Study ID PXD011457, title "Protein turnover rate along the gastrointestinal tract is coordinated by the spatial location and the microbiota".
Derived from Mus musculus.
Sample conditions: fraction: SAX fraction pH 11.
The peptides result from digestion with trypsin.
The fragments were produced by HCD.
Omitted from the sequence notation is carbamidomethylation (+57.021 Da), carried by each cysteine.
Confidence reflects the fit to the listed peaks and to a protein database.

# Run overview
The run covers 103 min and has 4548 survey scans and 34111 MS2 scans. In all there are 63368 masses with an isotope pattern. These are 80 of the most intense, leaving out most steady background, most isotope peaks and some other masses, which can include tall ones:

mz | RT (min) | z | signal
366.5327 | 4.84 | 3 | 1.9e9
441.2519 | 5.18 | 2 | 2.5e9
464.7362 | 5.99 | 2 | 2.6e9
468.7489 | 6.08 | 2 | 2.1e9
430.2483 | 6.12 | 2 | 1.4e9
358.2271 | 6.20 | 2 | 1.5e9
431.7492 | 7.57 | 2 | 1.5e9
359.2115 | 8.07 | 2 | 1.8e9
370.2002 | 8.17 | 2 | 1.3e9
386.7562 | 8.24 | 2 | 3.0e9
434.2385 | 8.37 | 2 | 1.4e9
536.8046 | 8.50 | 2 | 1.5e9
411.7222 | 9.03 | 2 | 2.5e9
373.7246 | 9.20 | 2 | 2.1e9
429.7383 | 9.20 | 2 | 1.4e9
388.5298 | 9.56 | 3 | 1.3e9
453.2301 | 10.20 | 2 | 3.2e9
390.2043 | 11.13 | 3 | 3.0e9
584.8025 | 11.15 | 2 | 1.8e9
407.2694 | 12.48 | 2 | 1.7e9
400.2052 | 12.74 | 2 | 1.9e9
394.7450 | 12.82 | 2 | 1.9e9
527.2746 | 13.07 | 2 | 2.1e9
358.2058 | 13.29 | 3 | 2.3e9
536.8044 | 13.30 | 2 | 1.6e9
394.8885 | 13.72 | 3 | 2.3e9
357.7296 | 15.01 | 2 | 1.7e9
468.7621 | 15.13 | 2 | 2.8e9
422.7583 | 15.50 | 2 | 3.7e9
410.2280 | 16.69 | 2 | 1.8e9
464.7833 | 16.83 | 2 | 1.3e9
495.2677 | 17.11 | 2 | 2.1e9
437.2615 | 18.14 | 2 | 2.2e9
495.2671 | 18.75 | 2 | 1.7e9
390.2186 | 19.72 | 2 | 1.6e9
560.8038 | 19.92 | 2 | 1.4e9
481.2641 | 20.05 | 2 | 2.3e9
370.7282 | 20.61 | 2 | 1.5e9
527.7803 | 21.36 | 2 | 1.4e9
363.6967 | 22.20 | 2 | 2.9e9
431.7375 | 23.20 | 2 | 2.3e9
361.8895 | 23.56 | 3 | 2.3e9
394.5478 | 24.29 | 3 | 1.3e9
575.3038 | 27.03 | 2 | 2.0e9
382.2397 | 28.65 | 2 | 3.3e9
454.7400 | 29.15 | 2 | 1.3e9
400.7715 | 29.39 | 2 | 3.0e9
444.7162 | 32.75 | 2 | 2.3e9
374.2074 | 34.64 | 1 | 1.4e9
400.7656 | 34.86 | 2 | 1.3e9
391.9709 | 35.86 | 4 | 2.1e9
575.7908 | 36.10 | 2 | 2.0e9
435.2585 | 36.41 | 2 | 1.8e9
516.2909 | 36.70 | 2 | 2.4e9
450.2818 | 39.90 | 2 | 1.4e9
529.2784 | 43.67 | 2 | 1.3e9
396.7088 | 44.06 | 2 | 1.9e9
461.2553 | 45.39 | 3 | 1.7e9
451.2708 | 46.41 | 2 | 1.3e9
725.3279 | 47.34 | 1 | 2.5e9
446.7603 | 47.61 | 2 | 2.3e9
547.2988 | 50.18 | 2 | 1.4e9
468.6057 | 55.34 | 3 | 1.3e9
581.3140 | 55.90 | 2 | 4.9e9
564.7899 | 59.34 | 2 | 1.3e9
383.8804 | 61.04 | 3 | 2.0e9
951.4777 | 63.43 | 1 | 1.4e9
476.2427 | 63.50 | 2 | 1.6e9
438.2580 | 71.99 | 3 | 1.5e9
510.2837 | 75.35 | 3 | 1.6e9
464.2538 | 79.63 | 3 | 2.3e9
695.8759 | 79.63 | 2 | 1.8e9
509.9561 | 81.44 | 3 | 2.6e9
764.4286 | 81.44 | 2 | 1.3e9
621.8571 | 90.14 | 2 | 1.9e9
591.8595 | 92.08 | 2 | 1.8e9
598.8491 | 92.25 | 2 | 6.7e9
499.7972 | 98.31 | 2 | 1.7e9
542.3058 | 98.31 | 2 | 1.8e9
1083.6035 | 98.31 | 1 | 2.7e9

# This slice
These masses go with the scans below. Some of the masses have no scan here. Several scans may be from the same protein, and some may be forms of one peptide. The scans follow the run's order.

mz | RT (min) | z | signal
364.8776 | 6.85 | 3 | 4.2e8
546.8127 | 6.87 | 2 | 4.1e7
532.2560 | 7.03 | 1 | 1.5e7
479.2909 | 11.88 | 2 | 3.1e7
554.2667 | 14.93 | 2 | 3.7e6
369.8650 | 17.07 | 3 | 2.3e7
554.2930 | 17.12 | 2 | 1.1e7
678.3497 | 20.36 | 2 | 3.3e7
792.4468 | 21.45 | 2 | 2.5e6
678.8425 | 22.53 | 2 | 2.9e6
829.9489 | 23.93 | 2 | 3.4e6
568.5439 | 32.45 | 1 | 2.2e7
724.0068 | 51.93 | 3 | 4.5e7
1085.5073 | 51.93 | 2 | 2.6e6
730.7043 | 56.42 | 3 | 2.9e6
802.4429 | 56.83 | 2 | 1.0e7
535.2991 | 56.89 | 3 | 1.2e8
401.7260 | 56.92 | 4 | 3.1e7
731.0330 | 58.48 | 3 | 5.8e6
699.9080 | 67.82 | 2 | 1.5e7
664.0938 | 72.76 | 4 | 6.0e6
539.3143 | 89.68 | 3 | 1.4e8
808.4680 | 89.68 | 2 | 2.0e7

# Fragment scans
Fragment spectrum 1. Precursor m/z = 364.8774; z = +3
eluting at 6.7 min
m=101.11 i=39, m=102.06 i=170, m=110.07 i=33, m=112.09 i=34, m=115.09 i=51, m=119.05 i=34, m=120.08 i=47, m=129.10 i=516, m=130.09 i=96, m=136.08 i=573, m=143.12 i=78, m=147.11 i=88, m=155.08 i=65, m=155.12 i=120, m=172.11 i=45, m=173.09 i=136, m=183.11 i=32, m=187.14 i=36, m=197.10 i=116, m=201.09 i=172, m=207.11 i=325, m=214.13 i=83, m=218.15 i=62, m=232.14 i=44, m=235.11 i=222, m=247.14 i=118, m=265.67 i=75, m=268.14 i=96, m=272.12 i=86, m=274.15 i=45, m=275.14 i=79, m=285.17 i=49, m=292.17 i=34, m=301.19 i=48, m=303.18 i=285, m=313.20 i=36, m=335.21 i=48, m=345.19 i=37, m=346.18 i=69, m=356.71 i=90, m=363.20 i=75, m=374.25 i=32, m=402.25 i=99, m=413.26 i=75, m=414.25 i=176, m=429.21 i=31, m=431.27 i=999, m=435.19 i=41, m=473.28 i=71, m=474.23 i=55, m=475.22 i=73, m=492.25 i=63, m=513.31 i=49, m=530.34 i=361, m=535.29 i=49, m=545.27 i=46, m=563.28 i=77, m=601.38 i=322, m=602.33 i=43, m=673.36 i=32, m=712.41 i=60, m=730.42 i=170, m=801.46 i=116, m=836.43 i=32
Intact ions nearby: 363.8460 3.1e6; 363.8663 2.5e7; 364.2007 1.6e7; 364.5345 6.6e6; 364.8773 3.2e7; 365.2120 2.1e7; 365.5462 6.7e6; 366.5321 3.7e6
Assigned peaks:
  147.11 y_1
  218.15 y_2
  374.25 y_3
  431.27 y_4
  530.34 y_5
  265.67 y_5++
  601.38 y_6
  301.19 y_6++
  730.42 y_7
  801.46 y_8
  292.17 b_2
  363.20 b_3
  492.25 b_4
  563.28 b_5
  129.10 y_1-H2O
  130.09 y_1-NH3
  413.26 y_4-H2O
  414.25 y_4-NH3
  513.31 y_5-NH3
  712.41 y_7-H2O
  356.71 y_7-H2O++
  274.15 b_2-H2O
  275.14 b_2-NH3
  345.19 b_3-H2O
  346.18 b_3-NH3
  474.23 b_4-H2O
  475.22 b_4-NH3
  545.27 b_5-H2O
  101.11 a_1
  335.21 a_3
  535.29 a_5
  173.09 internal-AE-CO
  201.09 internal-AE
  207.11 internal-YA-CO
  214.13 internal-GR
  235.11 internal-YA
  272.12 internal-AEA
  285.17 internal-GRA
  313.20 internal-VGR
  435.19 internal-YAEA
  102.06 immonium E
  112.09 immonium R-NH3
  136.08 immonium Y
Proposed peptide: KYAEAVGRAK
How sure: 99%
Protein: Phosphoglycerate kinase 1 (Pgk1, P09411)

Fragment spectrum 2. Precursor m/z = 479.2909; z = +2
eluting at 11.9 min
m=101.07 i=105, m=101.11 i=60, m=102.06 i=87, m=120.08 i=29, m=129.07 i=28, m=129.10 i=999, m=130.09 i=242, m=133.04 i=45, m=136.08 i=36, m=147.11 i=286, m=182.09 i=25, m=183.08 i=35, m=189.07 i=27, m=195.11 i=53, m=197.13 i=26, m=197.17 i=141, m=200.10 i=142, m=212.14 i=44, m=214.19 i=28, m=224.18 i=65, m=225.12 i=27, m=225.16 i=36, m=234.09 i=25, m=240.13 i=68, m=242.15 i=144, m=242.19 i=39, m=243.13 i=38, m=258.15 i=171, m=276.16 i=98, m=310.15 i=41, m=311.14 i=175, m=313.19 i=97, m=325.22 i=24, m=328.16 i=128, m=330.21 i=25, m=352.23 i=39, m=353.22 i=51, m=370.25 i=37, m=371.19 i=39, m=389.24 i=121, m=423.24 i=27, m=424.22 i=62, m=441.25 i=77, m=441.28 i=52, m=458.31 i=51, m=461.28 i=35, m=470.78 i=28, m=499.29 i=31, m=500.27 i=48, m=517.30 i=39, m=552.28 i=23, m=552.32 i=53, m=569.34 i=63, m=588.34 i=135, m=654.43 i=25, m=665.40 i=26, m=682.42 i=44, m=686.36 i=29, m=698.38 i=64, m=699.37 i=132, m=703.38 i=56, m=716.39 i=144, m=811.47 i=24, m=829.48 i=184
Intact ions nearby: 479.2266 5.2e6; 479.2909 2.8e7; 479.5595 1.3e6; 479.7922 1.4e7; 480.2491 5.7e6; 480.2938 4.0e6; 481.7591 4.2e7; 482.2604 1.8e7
Assigned peaks:
  147.11 y_1
  276.16 y_2
  389.24 y_3
  517.30 y_4
  588.34 y_5
  716.39 y_6
  829.48 y_7
  242.19 b_2
  370.25 b_3
  441.28 b_4
  569.34 b_5
  682.42 b_6
  811.47 b_7
  129.10 y_1-H2O
  130.09 y_1-NH3
  258.15 y_2-H2O
  499.29 y_4-H2O
  500.27 y_4-NH3
  698.38 y_6-H2O
  699.37 y_6-NH3
  224.18 b_2-H2O
  225.16 b_2-NH3
  352.23 b_3-H2O
  353.22 b_3-NH3
  212.14 b_4-H2O++
  552.32 b_5-NH3
  665.40 b_6-NH3
  101.11 a_1
  214.19 a_2
  654.43 a_6
  470.78 parent-NH3++
  200.10 internal-QA
  225.12 internal-LE-H2O
  242.15 internal-LQ
  243.13 internal-LE
  313.19 internal-LQA
  328.16 internal-QAQ
  371.19 internal-QLE
  441.25 internal-LQAQ
  101.07 immonium Q
  102.06 immonium E
Proposed peptide: KLQAQLEK
How sure: 99%
Protein: Unconventional myosin-Vb (Myo5b, P21271)

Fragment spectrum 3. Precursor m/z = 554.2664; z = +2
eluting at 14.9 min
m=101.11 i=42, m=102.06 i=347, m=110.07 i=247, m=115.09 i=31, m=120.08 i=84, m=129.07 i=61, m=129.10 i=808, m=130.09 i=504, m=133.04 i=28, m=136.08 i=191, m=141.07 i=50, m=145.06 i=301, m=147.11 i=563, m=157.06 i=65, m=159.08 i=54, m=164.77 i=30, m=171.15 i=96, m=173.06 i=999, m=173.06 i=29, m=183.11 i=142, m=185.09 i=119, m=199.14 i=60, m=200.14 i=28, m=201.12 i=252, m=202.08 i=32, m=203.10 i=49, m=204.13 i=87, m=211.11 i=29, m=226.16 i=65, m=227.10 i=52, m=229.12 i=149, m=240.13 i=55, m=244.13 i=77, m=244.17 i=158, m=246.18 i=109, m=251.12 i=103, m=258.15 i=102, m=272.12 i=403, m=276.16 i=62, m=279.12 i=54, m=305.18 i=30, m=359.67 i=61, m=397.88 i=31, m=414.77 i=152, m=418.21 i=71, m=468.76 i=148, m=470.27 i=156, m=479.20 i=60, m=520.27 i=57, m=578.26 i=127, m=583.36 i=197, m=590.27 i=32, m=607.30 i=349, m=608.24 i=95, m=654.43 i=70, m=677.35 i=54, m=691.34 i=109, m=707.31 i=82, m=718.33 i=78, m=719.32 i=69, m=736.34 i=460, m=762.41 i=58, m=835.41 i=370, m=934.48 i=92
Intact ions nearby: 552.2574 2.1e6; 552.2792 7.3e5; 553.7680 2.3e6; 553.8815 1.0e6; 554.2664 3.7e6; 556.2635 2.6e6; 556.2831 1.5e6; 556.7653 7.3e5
Assigned peaks: no assignments
Proposed peptide: no peptide assigned

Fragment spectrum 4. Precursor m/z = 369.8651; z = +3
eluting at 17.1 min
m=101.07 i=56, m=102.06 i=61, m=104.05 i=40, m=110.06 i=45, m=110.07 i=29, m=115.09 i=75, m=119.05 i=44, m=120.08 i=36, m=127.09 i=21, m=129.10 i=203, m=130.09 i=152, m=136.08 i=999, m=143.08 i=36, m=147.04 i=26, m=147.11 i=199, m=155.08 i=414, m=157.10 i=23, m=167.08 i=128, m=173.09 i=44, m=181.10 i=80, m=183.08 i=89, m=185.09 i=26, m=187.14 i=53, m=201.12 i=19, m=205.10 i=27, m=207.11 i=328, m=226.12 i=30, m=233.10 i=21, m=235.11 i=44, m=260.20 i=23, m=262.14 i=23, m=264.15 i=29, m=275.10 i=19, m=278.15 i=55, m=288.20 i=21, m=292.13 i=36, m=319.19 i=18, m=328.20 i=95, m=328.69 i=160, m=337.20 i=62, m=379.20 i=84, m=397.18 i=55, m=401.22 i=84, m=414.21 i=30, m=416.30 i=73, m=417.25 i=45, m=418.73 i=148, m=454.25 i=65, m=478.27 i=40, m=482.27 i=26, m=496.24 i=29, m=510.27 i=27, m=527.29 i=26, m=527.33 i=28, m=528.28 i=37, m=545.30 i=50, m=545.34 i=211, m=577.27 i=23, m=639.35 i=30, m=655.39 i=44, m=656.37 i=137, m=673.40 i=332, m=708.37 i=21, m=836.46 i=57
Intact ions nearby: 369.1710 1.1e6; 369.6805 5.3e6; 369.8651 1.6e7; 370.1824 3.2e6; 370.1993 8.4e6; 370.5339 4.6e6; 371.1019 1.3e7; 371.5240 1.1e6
Assigned peaks:
  147.11 y_1
  260.20 y_2
  416.30 y_3
  545.34 y_4
  673.40 y_5
  337.20 y_5++
  836.46 y_6
  418.73 y_6++
  454.25 y_7++
  129.10 y_1-H2O
  130.09 y_1-NH3
  527.33 y_4-H2O
  655.39 y_5-H2O
  656.37 y_5-NH3
  328.20 y_5-H2O++
  328.69 y_5-NH3++
  183.08 b_2-H2O
  102.06 a_1
  173.09 a_2
  115.09 internal-AA-CO
  143.08 internal-AA
  207.11 internal-AY-CO
  235.11 internal-AY
  292.13 internal-YQ
  414.21 internal-QER
  527.29 internal-QERL
  577.27 internal-YQER
  101.07 immonium Q
  136.08 immonium Y
Proposed peptide: EAAYQERLK
How sure: 99%
Protein: RNA-binding protein 25 (Rbm25, B2RY56)

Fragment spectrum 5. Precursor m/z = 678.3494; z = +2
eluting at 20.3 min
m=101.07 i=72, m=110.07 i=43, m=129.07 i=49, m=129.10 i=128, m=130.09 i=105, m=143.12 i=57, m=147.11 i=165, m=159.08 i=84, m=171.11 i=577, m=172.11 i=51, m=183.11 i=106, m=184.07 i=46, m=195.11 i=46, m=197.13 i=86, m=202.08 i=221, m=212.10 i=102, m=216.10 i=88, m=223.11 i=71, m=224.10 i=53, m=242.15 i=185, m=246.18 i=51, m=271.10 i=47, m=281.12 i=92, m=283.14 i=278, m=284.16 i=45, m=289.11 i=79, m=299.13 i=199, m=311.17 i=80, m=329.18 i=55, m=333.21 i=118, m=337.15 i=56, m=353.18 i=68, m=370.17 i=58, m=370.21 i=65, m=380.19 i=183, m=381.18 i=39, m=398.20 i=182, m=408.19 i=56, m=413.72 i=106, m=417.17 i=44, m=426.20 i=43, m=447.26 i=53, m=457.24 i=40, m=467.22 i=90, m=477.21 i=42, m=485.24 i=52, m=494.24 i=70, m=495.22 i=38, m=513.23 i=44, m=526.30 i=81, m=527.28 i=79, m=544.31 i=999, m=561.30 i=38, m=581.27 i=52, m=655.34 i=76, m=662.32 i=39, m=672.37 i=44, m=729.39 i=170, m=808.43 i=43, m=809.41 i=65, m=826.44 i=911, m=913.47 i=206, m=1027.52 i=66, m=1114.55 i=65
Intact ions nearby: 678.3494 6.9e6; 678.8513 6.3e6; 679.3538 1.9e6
Assigned peaks:
  147.11 y_1
  246.18 y_2
  333.21 y_3
  447.26 y_4
  544.31 y_5
  672.37 y_6
  729.39 y_7
  826.44 y_8
  413.72 y_8++
  913.47 y_9
  457.24 y_9++
  1027.52 y_10
  1114.55 y_11
  171.11 b_2
  242.15 b_3
  329.18 b_4
  129.10 y_1-H2O
  130.09 y_1-NH3
  526.30 y_5-H2O
  527.28 y_5-NH3
  655.34 y_6-NH3
  808.43 y_8-H2O
  809.41 y_8-NH3
  311.17 b_4-H2O
  426.20 b_5-NH3
  513.23 b_6-NH3
  143.12 a_2
  129.07 internal-GA
  159.08 internal-AS
  184.07 internal-SN-H2O
  202.08 internal-SN
  212.10 internal-PN
  216.10 internal-GAS
  271.10 internal-SNS-H2O
  281.12 internal-NSP-H2O
  283.14 internal-PGQ
  289.11 internal-SNS
  299.13 internal-NSP
  370.17 internal-SPGQ
  380.19 internal-PGQP
  398.20 internal-PNSV
  494.24 internal-PGQPN
  581.27 internal-PGQPNS
  101.07 immonium Q
Proposed peptide: LGASNSPGQPNSVK
How sure: 99%
Protein: RNA-binding protein 25 (Rbm25, B2RY56)

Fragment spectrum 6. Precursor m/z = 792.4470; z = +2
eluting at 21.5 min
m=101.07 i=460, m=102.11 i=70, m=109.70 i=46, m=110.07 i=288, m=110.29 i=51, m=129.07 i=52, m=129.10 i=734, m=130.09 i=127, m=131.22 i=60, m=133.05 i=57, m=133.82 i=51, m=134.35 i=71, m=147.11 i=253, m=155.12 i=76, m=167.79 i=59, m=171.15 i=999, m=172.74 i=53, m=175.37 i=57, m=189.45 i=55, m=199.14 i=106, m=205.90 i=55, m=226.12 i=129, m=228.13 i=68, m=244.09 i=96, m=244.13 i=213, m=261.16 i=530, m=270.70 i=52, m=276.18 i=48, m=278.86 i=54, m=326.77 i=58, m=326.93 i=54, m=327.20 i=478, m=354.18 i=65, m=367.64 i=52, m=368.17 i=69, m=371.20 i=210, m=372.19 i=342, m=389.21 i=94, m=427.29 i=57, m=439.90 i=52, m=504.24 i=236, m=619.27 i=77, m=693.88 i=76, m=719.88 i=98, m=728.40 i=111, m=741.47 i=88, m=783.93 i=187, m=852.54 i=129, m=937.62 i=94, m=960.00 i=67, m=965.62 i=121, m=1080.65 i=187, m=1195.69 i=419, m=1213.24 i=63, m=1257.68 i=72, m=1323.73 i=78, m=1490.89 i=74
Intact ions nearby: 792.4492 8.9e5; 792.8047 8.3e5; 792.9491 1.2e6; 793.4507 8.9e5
Assigned peaks:
  147.11 y_1
  261.16 y_2
  389.21 y_3
  504.24 y_4
  619.27 y_5
  1257.68 y_10
  199.14 b_2
  327.20 b_3
  852.54 b_7
  965.62 b_8
  1080.65 b_9
  1195.69 b_10
  1323.73 b_11
  129.10 y_1-H2O
  130.09 y_1-NH3
  244.13 y_2-NH3
  371.20 y_3-H2O
  372.19 y_3-NH3
  171.15 a_2
  937.62 a_8
  783.93 parent-NH3++
  228.13 internal-VQ
  244.09 internal-DQ
  101.07 immonium Q
Proposed peptide: VVQLQRKIDDQNK
How sure: 99%
Protein: Unconventional myosin-Vb (Myo5b, P21271)

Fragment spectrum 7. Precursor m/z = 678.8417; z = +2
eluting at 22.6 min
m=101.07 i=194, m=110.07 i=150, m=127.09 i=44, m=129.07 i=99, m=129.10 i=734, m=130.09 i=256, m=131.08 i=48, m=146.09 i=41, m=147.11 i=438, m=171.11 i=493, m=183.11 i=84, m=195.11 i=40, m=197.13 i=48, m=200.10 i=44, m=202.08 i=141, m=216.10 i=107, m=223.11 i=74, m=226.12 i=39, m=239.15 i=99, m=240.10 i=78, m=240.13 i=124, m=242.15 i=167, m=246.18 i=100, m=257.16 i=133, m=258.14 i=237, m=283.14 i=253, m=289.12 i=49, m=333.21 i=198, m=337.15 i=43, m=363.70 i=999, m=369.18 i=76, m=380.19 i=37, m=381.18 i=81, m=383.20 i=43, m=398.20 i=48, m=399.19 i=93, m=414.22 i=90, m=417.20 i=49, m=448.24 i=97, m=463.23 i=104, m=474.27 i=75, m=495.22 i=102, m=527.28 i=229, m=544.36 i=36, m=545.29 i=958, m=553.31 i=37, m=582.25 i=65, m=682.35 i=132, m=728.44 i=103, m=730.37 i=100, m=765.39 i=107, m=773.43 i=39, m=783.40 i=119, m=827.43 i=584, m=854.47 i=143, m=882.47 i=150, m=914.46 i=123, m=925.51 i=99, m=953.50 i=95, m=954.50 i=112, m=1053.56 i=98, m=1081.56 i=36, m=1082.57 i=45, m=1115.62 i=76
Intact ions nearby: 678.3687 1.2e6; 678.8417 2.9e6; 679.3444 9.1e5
Relative to scan 5, the neutral mass is about 0.98 Da heavier. Recurring here: scan 5's b_2, b_3, y_1, y_2 and y_3. Moved by the same mass, divided by the ion's charge: scan 5's y_4 to 448.24, y_5 to 545.29, y_7 to 730.37, y_8 to 827.43, y_8++ to 414.22.
Assigned peaks:
  147.11 y_1
  246.18 y_2
  333.21 y_3
  448.24 y_4
  545.29 y_5
  730.37 y_7
  827.43 y_8
  414.22 y_8++
  914.46 y_9
  171.11 b_2
  242.15 b_3
  129.10 y_1-H2O
  130.09 y_1-NH3
  527.28 y_5-H2O
  216.10 internal-GAS
  283.14 internal-PGQ
  289.12 internal-SNS
  380.19 internal-PGQP
  399.19 internal-PN[+0.9840]SV
  495.22 internal-PGQPN[+0.9840]
  582.25 internal-PGQPN[+0.9840]S
  101.07 immonium Q
Proposed peptide: LGASNSPGQPN[+0.9840]SVK
How sure: 99%
Protein: RNA-binding protein 25 (Rbm25, B2RY56)

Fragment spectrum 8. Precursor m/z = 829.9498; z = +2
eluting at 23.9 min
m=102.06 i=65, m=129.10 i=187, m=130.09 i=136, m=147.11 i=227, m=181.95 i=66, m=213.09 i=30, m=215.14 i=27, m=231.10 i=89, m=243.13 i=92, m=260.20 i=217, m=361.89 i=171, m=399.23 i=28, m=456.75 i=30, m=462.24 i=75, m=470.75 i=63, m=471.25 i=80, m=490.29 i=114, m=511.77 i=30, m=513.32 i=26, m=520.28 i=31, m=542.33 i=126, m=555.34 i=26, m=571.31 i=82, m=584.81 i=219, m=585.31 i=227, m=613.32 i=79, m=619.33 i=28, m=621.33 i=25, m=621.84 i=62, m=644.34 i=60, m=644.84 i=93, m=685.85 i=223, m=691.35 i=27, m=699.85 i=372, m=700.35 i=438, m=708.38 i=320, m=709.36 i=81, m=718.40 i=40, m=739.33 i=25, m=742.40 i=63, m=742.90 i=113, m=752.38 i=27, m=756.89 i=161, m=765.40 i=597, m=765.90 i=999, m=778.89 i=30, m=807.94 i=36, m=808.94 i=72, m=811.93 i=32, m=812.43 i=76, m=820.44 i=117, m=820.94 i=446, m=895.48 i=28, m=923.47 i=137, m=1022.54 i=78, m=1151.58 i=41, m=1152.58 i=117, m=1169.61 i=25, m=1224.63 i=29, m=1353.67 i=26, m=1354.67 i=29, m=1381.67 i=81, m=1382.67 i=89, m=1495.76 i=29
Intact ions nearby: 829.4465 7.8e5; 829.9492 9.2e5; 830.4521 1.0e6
Assigned peaks: no assignments
Proposed peptide: not identified

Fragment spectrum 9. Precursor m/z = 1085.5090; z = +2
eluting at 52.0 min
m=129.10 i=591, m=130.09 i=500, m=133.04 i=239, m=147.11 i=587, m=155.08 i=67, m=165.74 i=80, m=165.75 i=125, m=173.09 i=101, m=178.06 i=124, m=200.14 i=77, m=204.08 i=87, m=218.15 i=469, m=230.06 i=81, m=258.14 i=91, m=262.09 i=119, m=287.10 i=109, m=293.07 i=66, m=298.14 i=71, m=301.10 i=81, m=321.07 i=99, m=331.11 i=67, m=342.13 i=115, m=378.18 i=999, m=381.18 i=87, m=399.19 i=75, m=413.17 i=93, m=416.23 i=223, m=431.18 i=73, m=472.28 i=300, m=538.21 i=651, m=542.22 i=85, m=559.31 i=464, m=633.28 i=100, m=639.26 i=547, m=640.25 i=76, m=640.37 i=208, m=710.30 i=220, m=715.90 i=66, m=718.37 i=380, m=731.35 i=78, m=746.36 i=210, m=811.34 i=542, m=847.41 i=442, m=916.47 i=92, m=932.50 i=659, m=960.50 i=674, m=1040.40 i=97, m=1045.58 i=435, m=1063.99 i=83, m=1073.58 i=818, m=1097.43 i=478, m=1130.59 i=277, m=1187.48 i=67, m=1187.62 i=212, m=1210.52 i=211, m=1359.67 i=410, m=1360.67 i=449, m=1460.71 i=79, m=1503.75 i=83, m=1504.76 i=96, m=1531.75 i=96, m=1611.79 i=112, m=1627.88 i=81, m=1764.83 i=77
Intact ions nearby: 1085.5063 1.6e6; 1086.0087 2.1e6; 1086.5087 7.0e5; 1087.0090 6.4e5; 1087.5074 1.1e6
Assigned peaks:
  147.11 y_1
  218.15 y_2
  378.18 y_3
  538.21 y_4
  639.26 y_5
  710.30 y_6
  811.34 y_7
  1097.43 y_11
  1210.52 y_12
  173.09 b_2
  416.23 b_4
  633.28 b_6
  746.36 b_7
  847.41 b_8
  960.50 b_9
  1073.58 b_10
  1130.59 b_11
  1187.62 b_12
  1359.67 b_14
  1460.71 b_15
  1531.75 b_16
  129.10 y_1-H2O
  130.09 y_1-NH3
  200.14 y_2-H2O
  155.08 b_2-H2O
  718.37 a_7
  932.50 a_9
  1045.58 a_10
  1503.75 a_16
  262.09 internal-TC
  287.10 internal-GGGD
  293.07 internal-CC-CO
  321.07 internal-CC
  133.04 immonium C(cam)
  1360.67 b_14 13C
  1504.76 a_16 13C
Proposed peptide: ATSRGCITIIGGGDTATCCAK
How sure: 99%
Protein: Phosphoglycerate kinase 1 (Pgk1, P09411)

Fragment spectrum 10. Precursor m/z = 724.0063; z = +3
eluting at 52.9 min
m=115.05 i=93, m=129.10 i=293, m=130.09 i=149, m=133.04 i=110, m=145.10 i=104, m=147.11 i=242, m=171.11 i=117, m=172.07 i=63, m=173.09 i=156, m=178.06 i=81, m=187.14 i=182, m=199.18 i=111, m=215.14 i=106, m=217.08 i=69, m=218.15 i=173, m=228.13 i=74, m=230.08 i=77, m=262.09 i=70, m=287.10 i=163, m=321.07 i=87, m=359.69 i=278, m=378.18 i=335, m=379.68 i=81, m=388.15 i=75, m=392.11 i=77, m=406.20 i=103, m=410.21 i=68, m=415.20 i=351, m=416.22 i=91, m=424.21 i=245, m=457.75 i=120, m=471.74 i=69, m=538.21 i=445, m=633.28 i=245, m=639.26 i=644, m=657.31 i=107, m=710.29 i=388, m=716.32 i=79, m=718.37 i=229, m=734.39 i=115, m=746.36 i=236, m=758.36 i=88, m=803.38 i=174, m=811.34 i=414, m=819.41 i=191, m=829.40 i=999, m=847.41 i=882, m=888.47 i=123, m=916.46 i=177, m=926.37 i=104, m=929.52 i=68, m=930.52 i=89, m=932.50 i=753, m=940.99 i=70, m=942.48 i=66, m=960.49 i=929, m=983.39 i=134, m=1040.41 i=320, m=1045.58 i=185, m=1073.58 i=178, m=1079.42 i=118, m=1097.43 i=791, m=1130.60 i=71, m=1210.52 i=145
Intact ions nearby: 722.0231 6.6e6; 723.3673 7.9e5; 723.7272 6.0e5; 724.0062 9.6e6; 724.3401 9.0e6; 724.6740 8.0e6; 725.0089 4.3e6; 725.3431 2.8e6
The same neutral mass as scan 9, in a different charge state. The peaks in common include that scan's y_2, y_3, y_4, y_5, y_6, y_7, y_11 and y_12.
Assigned peaks:
  147.11 y_1
  218.15 y_2
  378.18 y_3
  538.21 y_4
  639.26 y_5
  710.29 y_6
  811.34 y_7
  926.37 y_8
  983.39 y_9
  1040.41 y_10
  1097.43 y_11
  1210.52 y_12
  173.09 b_2
  416.22 b_4
  633.28 b_6
  746.36 b_7
  847.41 b_8
  424.21 b_8++
  960.49 b_9
  1073.58 b_10
  1130.60 b_11
  129.10 y_1-H2O
  130.09 y_1-NH3
  1079.42 y_11-H2O
  829.40 b_8-H2O
  415.20 b_8-H2O++
  942.48 b_9-H2O
  471.74 b_9-H2O++
  145.10 a_2
  718.37 a_7
  819.41 a_8
  932.50 a_9
  1045.58 a_10
  115.05 internal-GG
  171.11 internal-IG
  172.07 internal-GGG
  187.14 internal-IT-CO
  215.14 internal-IT
  217.08 internal-DT
  228.13 internal-IGG
  230.08 internal-GGD
  262.09 internal-TC
  287.10 internal-GGGD
  321.07 internal-CC
  392.11 internal-CCA
  133.04 immonium C(cam)
Proposed peptide: ATSRGCITIIGGGDTATCCAK
How sure: 99%
Protein: Phosphoglycerate kinase 1 (Pgk1, P09411)

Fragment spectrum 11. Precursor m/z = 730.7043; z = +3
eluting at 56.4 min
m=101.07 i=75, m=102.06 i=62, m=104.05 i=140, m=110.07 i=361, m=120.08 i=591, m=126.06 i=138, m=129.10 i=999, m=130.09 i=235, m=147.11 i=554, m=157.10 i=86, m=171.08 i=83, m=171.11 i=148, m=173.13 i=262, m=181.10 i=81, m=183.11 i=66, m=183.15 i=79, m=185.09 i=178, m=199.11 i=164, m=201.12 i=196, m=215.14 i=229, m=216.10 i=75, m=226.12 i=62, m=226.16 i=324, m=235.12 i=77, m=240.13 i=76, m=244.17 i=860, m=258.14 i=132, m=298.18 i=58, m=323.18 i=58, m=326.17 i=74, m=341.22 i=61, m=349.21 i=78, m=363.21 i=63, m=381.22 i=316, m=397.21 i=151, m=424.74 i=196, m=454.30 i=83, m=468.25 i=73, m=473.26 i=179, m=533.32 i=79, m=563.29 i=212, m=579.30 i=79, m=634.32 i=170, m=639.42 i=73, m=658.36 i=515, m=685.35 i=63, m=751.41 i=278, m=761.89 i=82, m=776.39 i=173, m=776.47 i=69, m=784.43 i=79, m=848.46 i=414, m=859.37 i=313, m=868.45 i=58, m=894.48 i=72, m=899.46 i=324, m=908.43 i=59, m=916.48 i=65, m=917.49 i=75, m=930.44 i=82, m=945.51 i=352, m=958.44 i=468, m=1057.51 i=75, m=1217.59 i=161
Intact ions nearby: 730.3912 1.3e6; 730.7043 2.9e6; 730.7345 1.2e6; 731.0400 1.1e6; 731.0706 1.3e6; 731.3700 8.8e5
Assigned peaks:
  147.11 y_1
  381.22 y_3
  751.41 y_7
  848.46 y_8
  424.74 y_8++
  945.51 y_9
  473.26 y_9++
  859.37 b_8
  958.44 b_9
  1057.51 b_10
  129.10 y_1-H2O
  130.09 y_1-NH3
  363.21 y_3-H2O
  930.44 a_9
  341.22 internal-AAVV
  397.21 internal-PPTT
  468.25 internal-PPTTA
  104.05 immonium M
  110.07 immonium H
Proposed peptide: [+42.0106]-MNGDTRAAVVTSPPPTTAPHK
How sure: 85%
Next best: anything else (15%)
Protein: Alpha-adducin (Add1, Q9QYC0)

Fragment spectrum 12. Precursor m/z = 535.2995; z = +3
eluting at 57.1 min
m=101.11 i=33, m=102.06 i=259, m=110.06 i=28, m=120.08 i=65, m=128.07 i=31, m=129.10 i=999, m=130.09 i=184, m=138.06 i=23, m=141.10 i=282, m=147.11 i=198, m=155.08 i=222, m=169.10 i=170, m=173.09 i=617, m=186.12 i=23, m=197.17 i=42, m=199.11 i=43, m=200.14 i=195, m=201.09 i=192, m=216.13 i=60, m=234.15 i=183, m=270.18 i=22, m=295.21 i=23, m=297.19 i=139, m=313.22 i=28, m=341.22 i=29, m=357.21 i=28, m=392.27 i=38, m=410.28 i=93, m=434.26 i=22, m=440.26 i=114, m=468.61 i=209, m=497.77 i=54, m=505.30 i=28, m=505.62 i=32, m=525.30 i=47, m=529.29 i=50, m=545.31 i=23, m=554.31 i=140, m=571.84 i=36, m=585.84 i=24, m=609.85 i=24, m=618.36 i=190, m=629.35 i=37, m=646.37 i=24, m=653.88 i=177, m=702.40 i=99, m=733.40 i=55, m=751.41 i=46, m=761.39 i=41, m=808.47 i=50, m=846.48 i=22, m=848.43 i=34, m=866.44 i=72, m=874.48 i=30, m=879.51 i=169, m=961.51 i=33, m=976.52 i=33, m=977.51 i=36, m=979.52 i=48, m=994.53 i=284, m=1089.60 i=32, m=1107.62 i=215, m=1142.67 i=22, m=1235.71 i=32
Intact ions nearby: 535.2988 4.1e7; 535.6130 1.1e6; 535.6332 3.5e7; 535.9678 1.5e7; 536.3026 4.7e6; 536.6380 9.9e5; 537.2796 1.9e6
Assigned peaks:
  147.11 y_1
  234.15 y_2
  434.26 y_4
  505.30 y_5
  808.47 y_7
  879.51 y_8
  440.26 y_8++
  994.53 y_9
  497.77 y_9++
  1107.62 y_10
  554.31 y_10++
  1235.71 y_11
  618.36 y_11++
  653.88 y_12++
  702.40 y_13++
  468.61 y_13+++
  201.09 b_2
  129.10 y_1-H2O
  130.09 y_1-NH3
  216.13 y_2-H2O
  976.52 y_9-H2O
  977.51 y_9-NH3
  1089.60 y_10-H2O
  545.31 y_10-H2O++
  609.85 y_11-NH3++
  173.09 a_2
  529.29 parent-H2O+++
  141.10 internal-PA-CO
  169.10 internal-PA
  200.14 internal-AK
  297.19 internal-PAK
  313.22 internal-AKI
  357.21 internal-KID
  410.28 internal-PAKI
  525.30 internal-PAKID
  101.11 immonium K
  102.06 immonium E
  120.08 immonium F
Proposed peptide: AEPAKIDAFRASLSK
How sure: 99%
Protein: Phosphoglycerate kinase 1 (Pgk1, P09411)

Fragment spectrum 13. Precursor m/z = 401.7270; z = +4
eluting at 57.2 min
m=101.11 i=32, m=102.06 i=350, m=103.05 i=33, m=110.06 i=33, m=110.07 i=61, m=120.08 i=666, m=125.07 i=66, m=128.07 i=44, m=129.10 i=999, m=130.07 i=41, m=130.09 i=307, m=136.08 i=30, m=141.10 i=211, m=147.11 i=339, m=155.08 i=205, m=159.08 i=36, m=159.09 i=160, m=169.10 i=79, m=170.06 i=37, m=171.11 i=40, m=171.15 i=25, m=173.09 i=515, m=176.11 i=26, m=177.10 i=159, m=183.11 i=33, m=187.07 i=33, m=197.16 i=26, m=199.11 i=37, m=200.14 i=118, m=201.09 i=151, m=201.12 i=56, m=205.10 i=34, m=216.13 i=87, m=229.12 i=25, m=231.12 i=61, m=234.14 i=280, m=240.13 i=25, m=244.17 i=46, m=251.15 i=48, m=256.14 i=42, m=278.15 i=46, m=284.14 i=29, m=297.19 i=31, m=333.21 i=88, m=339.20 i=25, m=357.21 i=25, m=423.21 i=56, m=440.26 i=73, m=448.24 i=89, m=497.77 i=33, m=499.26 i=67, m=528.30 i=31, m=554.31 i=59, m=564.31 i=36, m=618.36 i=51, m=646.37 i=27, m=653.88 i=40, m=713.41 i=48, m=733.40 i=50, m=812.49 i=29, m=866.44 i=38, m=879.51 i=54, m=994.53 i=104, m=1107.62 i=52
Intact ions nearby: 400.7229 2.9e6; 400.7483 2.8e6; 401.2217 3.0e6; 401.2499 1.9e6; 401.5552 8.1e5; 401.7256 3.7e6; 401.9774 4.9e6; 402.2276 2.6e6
The same neutral mass as scan 12, in a different charge state and at about the same time. Recurring here: scan 12's y_8, y_8++, y_9, y_9++, y_10, y_10++, y_11++ and y_12++.
Assigned peaks:
  147.11 y_1
  234.14 y_2
  879.51 y_8
  440.26 y_8++
  994.53 y_9
  497.77 y_9++
  1107.62 y_10
  554.31 y_10++
  618.36 y_11++
  653.88 y_12++
  201.09 b_2
  129.10 y_1-H2O
  130.09 y_1-NH3
  216.13 y_2-H2O
  240.13 b_5-H2O++
  173.09 a_2
  141.10 internal-PA-CO
  159.08 internal-AS
  169.10 internal-PA
  183.11 internal-SL-H2O
  187.07 internal-DA
  200.14 internal-AK
  201.12 internal-SL
  229.12 internal-ID
  297.19 internal-PAK
  357.21 internal-KID
  101.11 immonium K
  102.06 immonium E
  120.08 immonium F
Proposed peptide: AEPAKIDAFRASLSK
How sure: 99%
Protein: Phosphoglycerate kinase 1 (Pgk1, P09411)

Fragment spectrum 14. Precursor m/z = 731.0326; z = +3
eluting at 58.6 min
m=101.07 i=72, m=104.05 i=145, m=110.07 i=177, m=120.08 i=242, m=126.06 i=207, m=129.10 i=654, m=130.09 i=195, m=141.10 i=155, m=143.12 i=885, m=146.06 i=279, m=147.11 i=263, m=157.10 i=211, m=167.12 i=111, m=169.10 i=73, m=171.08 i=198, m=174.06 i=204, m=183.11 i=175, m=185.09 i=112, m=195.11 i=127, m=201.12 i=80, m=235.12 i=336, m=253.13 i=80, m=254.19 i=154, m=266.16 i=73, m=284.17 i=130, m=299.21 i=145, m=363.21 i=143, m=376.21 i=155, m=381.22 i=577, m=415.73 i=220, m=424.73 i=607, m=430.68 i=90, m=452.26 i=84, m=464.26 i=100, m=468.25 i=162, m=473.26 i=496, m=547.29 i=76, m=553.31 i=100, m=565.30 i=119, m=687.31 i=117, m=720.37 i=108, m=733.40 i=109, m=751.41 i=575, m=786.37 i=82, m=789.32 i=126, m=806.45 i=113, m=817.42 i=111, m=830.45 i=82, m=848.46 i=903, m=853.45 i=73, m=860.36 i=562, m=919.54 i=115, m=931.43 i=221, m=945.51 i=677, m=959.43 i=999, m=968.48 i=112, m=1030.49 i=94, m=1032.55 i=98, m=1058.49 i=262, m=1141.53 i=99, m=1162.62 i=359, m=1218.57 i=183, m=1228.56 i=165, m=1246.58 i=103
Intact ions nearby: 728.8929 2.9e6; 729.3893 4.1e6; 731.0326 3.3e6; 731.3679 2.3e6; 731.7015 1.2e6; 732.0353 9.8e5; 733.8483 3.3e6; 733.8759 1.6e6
Against scan 11, this peptide measures about 0.98 Da heavier. Shared peaks include that scan's y_1, y_3, y_7, y_8, y_8++, y_9 and y_9++. Moved by the same mass: that scan's b_10 to 1058.49.
Assigned peaks:
  147.11 y_1
  284.17 y_2
  381.22 y_3
  452.26 y_4
  553.31 y_5
  751.41 y_7
  376.21 y_7++
  848.46 y_8
  424.73 y_8++
  945.51 y_9
  473.26 y_9++
  1032.55 y_10
  1058.49 b_10
  1246.58 b_12
  129.10 y_1-H2O
  130.09 y_1-NH3
  266.16 y_2-H2O
  363.21 y_3-H2O
  733.40 y_7-H2O
  830.45 y_8-H2O
  415.73 y_8-H2O++
  464.26 y_9-H2O++
  806.45 y_16-H2O++
  1141.53 b_11-H2O
  141.10 internal-AP-CO
  157.10 internal-SP-CO
  167.12 internal-PP-CO
  169.10 internal-AP
  183.11 internal-VT-H2O
  185.09 internal-SP
  195.11 internal-PP
  201.12 internal-VT
  235.12 internal-PH
  468.25 internal-PPTTA
  565.30 internal-PPPTTA
  104.05 immonium M
  110.07 immonium H
Proposed peptide: [+43.0058]-MNGDTRAAVVTSPPPTTAPHK
How sure: 90%
Protein: Alpha-adducin (Add1, Q9QYC0)

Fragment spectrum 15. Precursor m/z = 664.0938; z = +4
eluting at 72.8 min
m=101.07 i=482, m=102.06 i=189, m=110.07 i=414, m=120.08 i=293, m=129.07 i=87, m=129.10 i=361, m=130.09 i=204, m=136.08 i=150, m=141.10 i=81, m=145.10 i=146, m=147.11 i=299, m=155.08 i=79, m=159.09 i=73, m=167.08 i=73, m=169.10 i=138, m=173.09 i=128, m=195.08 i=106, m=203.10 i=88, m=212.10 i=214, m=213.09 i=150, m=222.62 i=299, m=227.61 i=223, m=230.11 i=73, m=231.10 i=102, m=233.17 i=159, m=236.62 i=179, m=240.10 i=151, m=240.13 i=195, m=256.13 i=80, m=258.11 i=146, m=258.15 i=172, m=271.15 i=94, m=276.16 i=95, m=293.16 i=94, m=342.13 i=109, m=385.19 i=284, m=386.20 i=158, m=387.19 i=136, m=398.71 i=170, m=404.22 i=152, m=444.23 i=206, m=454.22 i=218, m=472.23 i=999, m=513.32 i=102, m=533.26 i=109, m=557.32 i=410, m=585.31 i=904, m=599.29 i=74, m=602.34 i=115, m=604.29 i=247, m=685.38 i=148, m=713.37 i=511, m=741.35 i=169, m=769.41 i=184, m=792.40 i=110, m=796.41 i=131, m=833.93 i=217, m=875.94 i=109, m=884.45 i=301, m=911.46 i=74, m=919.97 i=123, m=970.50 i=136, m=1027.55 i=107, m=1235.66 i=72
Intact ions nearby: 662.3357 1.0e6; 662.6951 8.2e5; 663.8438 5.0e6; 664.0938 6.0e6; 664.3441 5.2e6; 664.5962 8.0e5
Assigned peaks:
  147.11 y_1
  276.16 y_2
  404.22 y_3
  533.26 y_4
  604.29 y_5
  741.35 y_6
  769.41 y_13++
  833.93 y_14++
  884.45 y_15++
  919.97 y_16++
  970.50 y_17++
  271.15 b_2
  385.19 b_3
  472.23 b_4
  236.62 b_4++
  585.31 b_5
  293.16 b_5++
  713.37 b_6
  129.10 y_1-H2O
  130.09 y_1-NH3
  258.15 y_2-H2O
  386.20 y_3-H2O
  387.19 y_3-NH3
  875.94 y_15-NH3++
  911.46 y_16-NH3++
  454.22 b_4-H2O
  227.61 b_4-H2O++
  796.41 b_7-H2O
  398.71 b_7-H2O++
  444.23 a_4
  557.32 a_5
  685.38 a_6
  145.10 internal-TA-CO
  155.08 internal-TA-H2O
  173.09 internal-TA
  203.10 internal-TE-CO
  212.10 internal-QT-H2O
  213.09 internal-TE-H2O
  230.11 internal-QT
  231.10 internal-TE
  240.10 internal-EQ-H2O
  258.11 internal-EQ
  101.07 immonium Q
  102.06 immonium E
  110.07 immonium H
Proposed peptide: RNNSLQTATENTQARILHAEQEK isolated at M+1
How sure: 99%
Protein: FK506-binding protein 15 (Fkbp15, Q6P9Q6)

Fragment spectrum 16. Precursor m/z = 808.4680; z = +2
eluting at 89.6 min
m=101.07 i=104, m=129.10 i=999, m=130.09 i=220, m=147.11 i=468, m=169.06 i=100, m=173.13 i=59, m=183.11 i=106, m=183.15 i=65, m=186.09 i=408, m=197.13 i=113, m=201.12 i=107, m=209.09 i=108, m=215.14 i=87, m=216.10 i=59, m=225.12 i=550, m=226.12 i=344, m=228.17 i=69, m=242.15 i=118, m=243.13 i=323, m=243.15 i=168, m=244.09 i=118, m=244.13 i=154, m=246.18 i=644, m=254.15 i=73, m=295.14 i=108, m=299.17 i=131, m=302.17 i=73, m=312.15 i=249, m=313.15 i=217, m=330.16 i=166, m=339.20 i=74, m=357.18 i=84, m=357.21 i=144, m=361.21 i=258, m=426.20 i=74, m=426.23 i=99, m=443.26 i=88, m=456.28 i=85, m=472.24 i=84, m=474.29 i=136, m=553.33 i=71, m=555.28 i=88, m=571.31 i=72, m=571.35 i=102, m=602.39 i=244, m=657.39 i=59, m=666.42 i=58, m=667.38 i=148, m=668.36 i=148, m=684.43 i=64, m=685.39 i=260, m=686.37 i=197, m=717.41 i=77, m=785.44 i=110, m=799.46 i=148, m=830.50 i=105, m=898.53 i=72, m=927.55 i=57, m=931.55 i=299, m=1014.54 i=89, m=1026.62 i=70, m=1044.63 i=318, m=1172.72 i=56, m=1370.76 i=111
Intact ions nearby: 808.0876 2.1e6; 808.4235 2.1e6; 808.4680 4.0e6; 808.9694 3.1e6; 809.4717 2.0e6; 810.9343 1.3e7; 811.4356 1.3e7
Assigned peaks:
  147.11 y_1
  246.18 y_2
  361.21 y_3
  474.29 y_4
  602.39 y_5
  717.41 y_6
  830.50 y_7
  931.55 y_8
  1044.63 y_9
  1172.72 y_10
  243.13 b_2
  330.16 b_3
  685.39 b_6
  1014.54 b_9
  1370.76 b_12
  129.10 y_1-H2O
  130.09 y_1-NH3
  228.17 y_2-H2O
  456.28 y_4-H2O
  1026.62 y_9-H2O
  225.12 b_2-H2O
  312.15 b_3-H2O
  426.20 b_4-H2O
  555.28 b_5-NH3
  667.38 b_6-H2O
  668.36 b_6-NH3
  215.14 a_2
  302.17 a_3
  657.39 a_6
  799.46 parent-H2O++
  173.13 internal-LS-CO
  183.11 internal-LS-H2O
  201.12 internal-LS
  243.15 internal-NK
  244.13 internal-DK
  357.21 internal-LDK
  443.26 internal-LSNK
  472.24 internal-DKLD
Proposed peptide: [+42.0106]-SLSNKLTLDKLDVK
How sure: 99%
Protein: Phosphoglycerate kinase 1 (Pgk1, P09411)

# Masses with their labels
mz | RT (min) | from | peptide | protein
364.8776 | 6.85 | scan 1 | KYAEAVGRAK | Pgk1
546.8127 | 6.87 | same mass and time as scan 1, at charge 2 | KYAEAVGRAK | Pgk1
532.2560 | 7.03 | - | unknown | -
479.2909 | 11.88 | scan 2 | KLQAQLEK | Myo5b
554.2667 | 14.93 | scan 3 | unknown | -
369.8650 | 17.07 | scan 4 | EAAYQERLK | Rbm25
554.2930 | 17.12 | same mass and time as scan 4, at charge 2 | EAAYQERLK | Rbm25
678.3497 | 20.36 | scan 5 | LGASNSPGQPNSVK | Rbm25
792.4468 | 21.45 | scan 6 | VVQLQRKIDDQNK | Myo5b
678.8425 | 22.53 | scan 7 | LGASNSPGQPN[+0.9840]SVK | Rbm25
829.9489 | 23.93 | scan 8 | unknown | -
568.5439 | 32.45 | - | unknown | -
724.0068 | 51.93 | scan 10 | ATSRGCITIIGGGDTATCCAK | Pgk1
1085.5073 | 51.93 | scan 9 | ATSRGCITIIGGGDTATCCAK | Pgk1
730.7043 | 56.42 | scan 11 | [+42.0106]-MNGDTRAAVVTSPPPTTAPHK | Add1
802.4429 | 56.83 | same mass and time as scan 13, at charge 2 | AEPAKIDAFRASLSK | Pgk1
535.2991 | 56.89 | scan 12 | AEPAKIDAFRASLSK | Pgk1
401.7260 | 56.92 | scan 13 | AEPAKIDAFRASLSK | Pgk1
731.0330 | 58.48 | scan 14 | [+43.0058]-MNGDTRAAVVTSPPPTTAPHK | Add1
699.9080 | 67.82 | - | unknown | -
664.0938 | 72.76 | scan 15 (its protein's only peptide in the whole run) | RNNSLQTATENTQARILHAEQEK isolated at M+1 | Fkbp15 (rests on one peptide)
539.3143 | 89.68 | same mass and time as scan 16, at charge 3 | [+42.0106]-SLSNKLTLDKLDVK | Pgk1
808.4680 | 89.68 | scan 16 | [+42.0106]-SLSNKLTLDKLDVK | Pgk1

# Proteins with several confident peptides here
- Scans 1, 9, 10, 12, 13 and 16: 4 peptides of Phosphoglycerate kinase 1 (Pgk1, P09411). These scans cover residues 2-15, 142-156, 323-332 and 362-382 of its 417 residues.
- Scans 2 and 6: 2 peptides of Unconventional myosin-Vb (Myo5b, P21271). These scans cover residues 928-940 and 1159-1166 of its 1818 residues.
- Scans 4, 5 and 7: 2 peptides of RNA-binding protein 25 (Rbm25, B2RY56). These scans cover residues 449-457 and 667-680 of its 838 residues.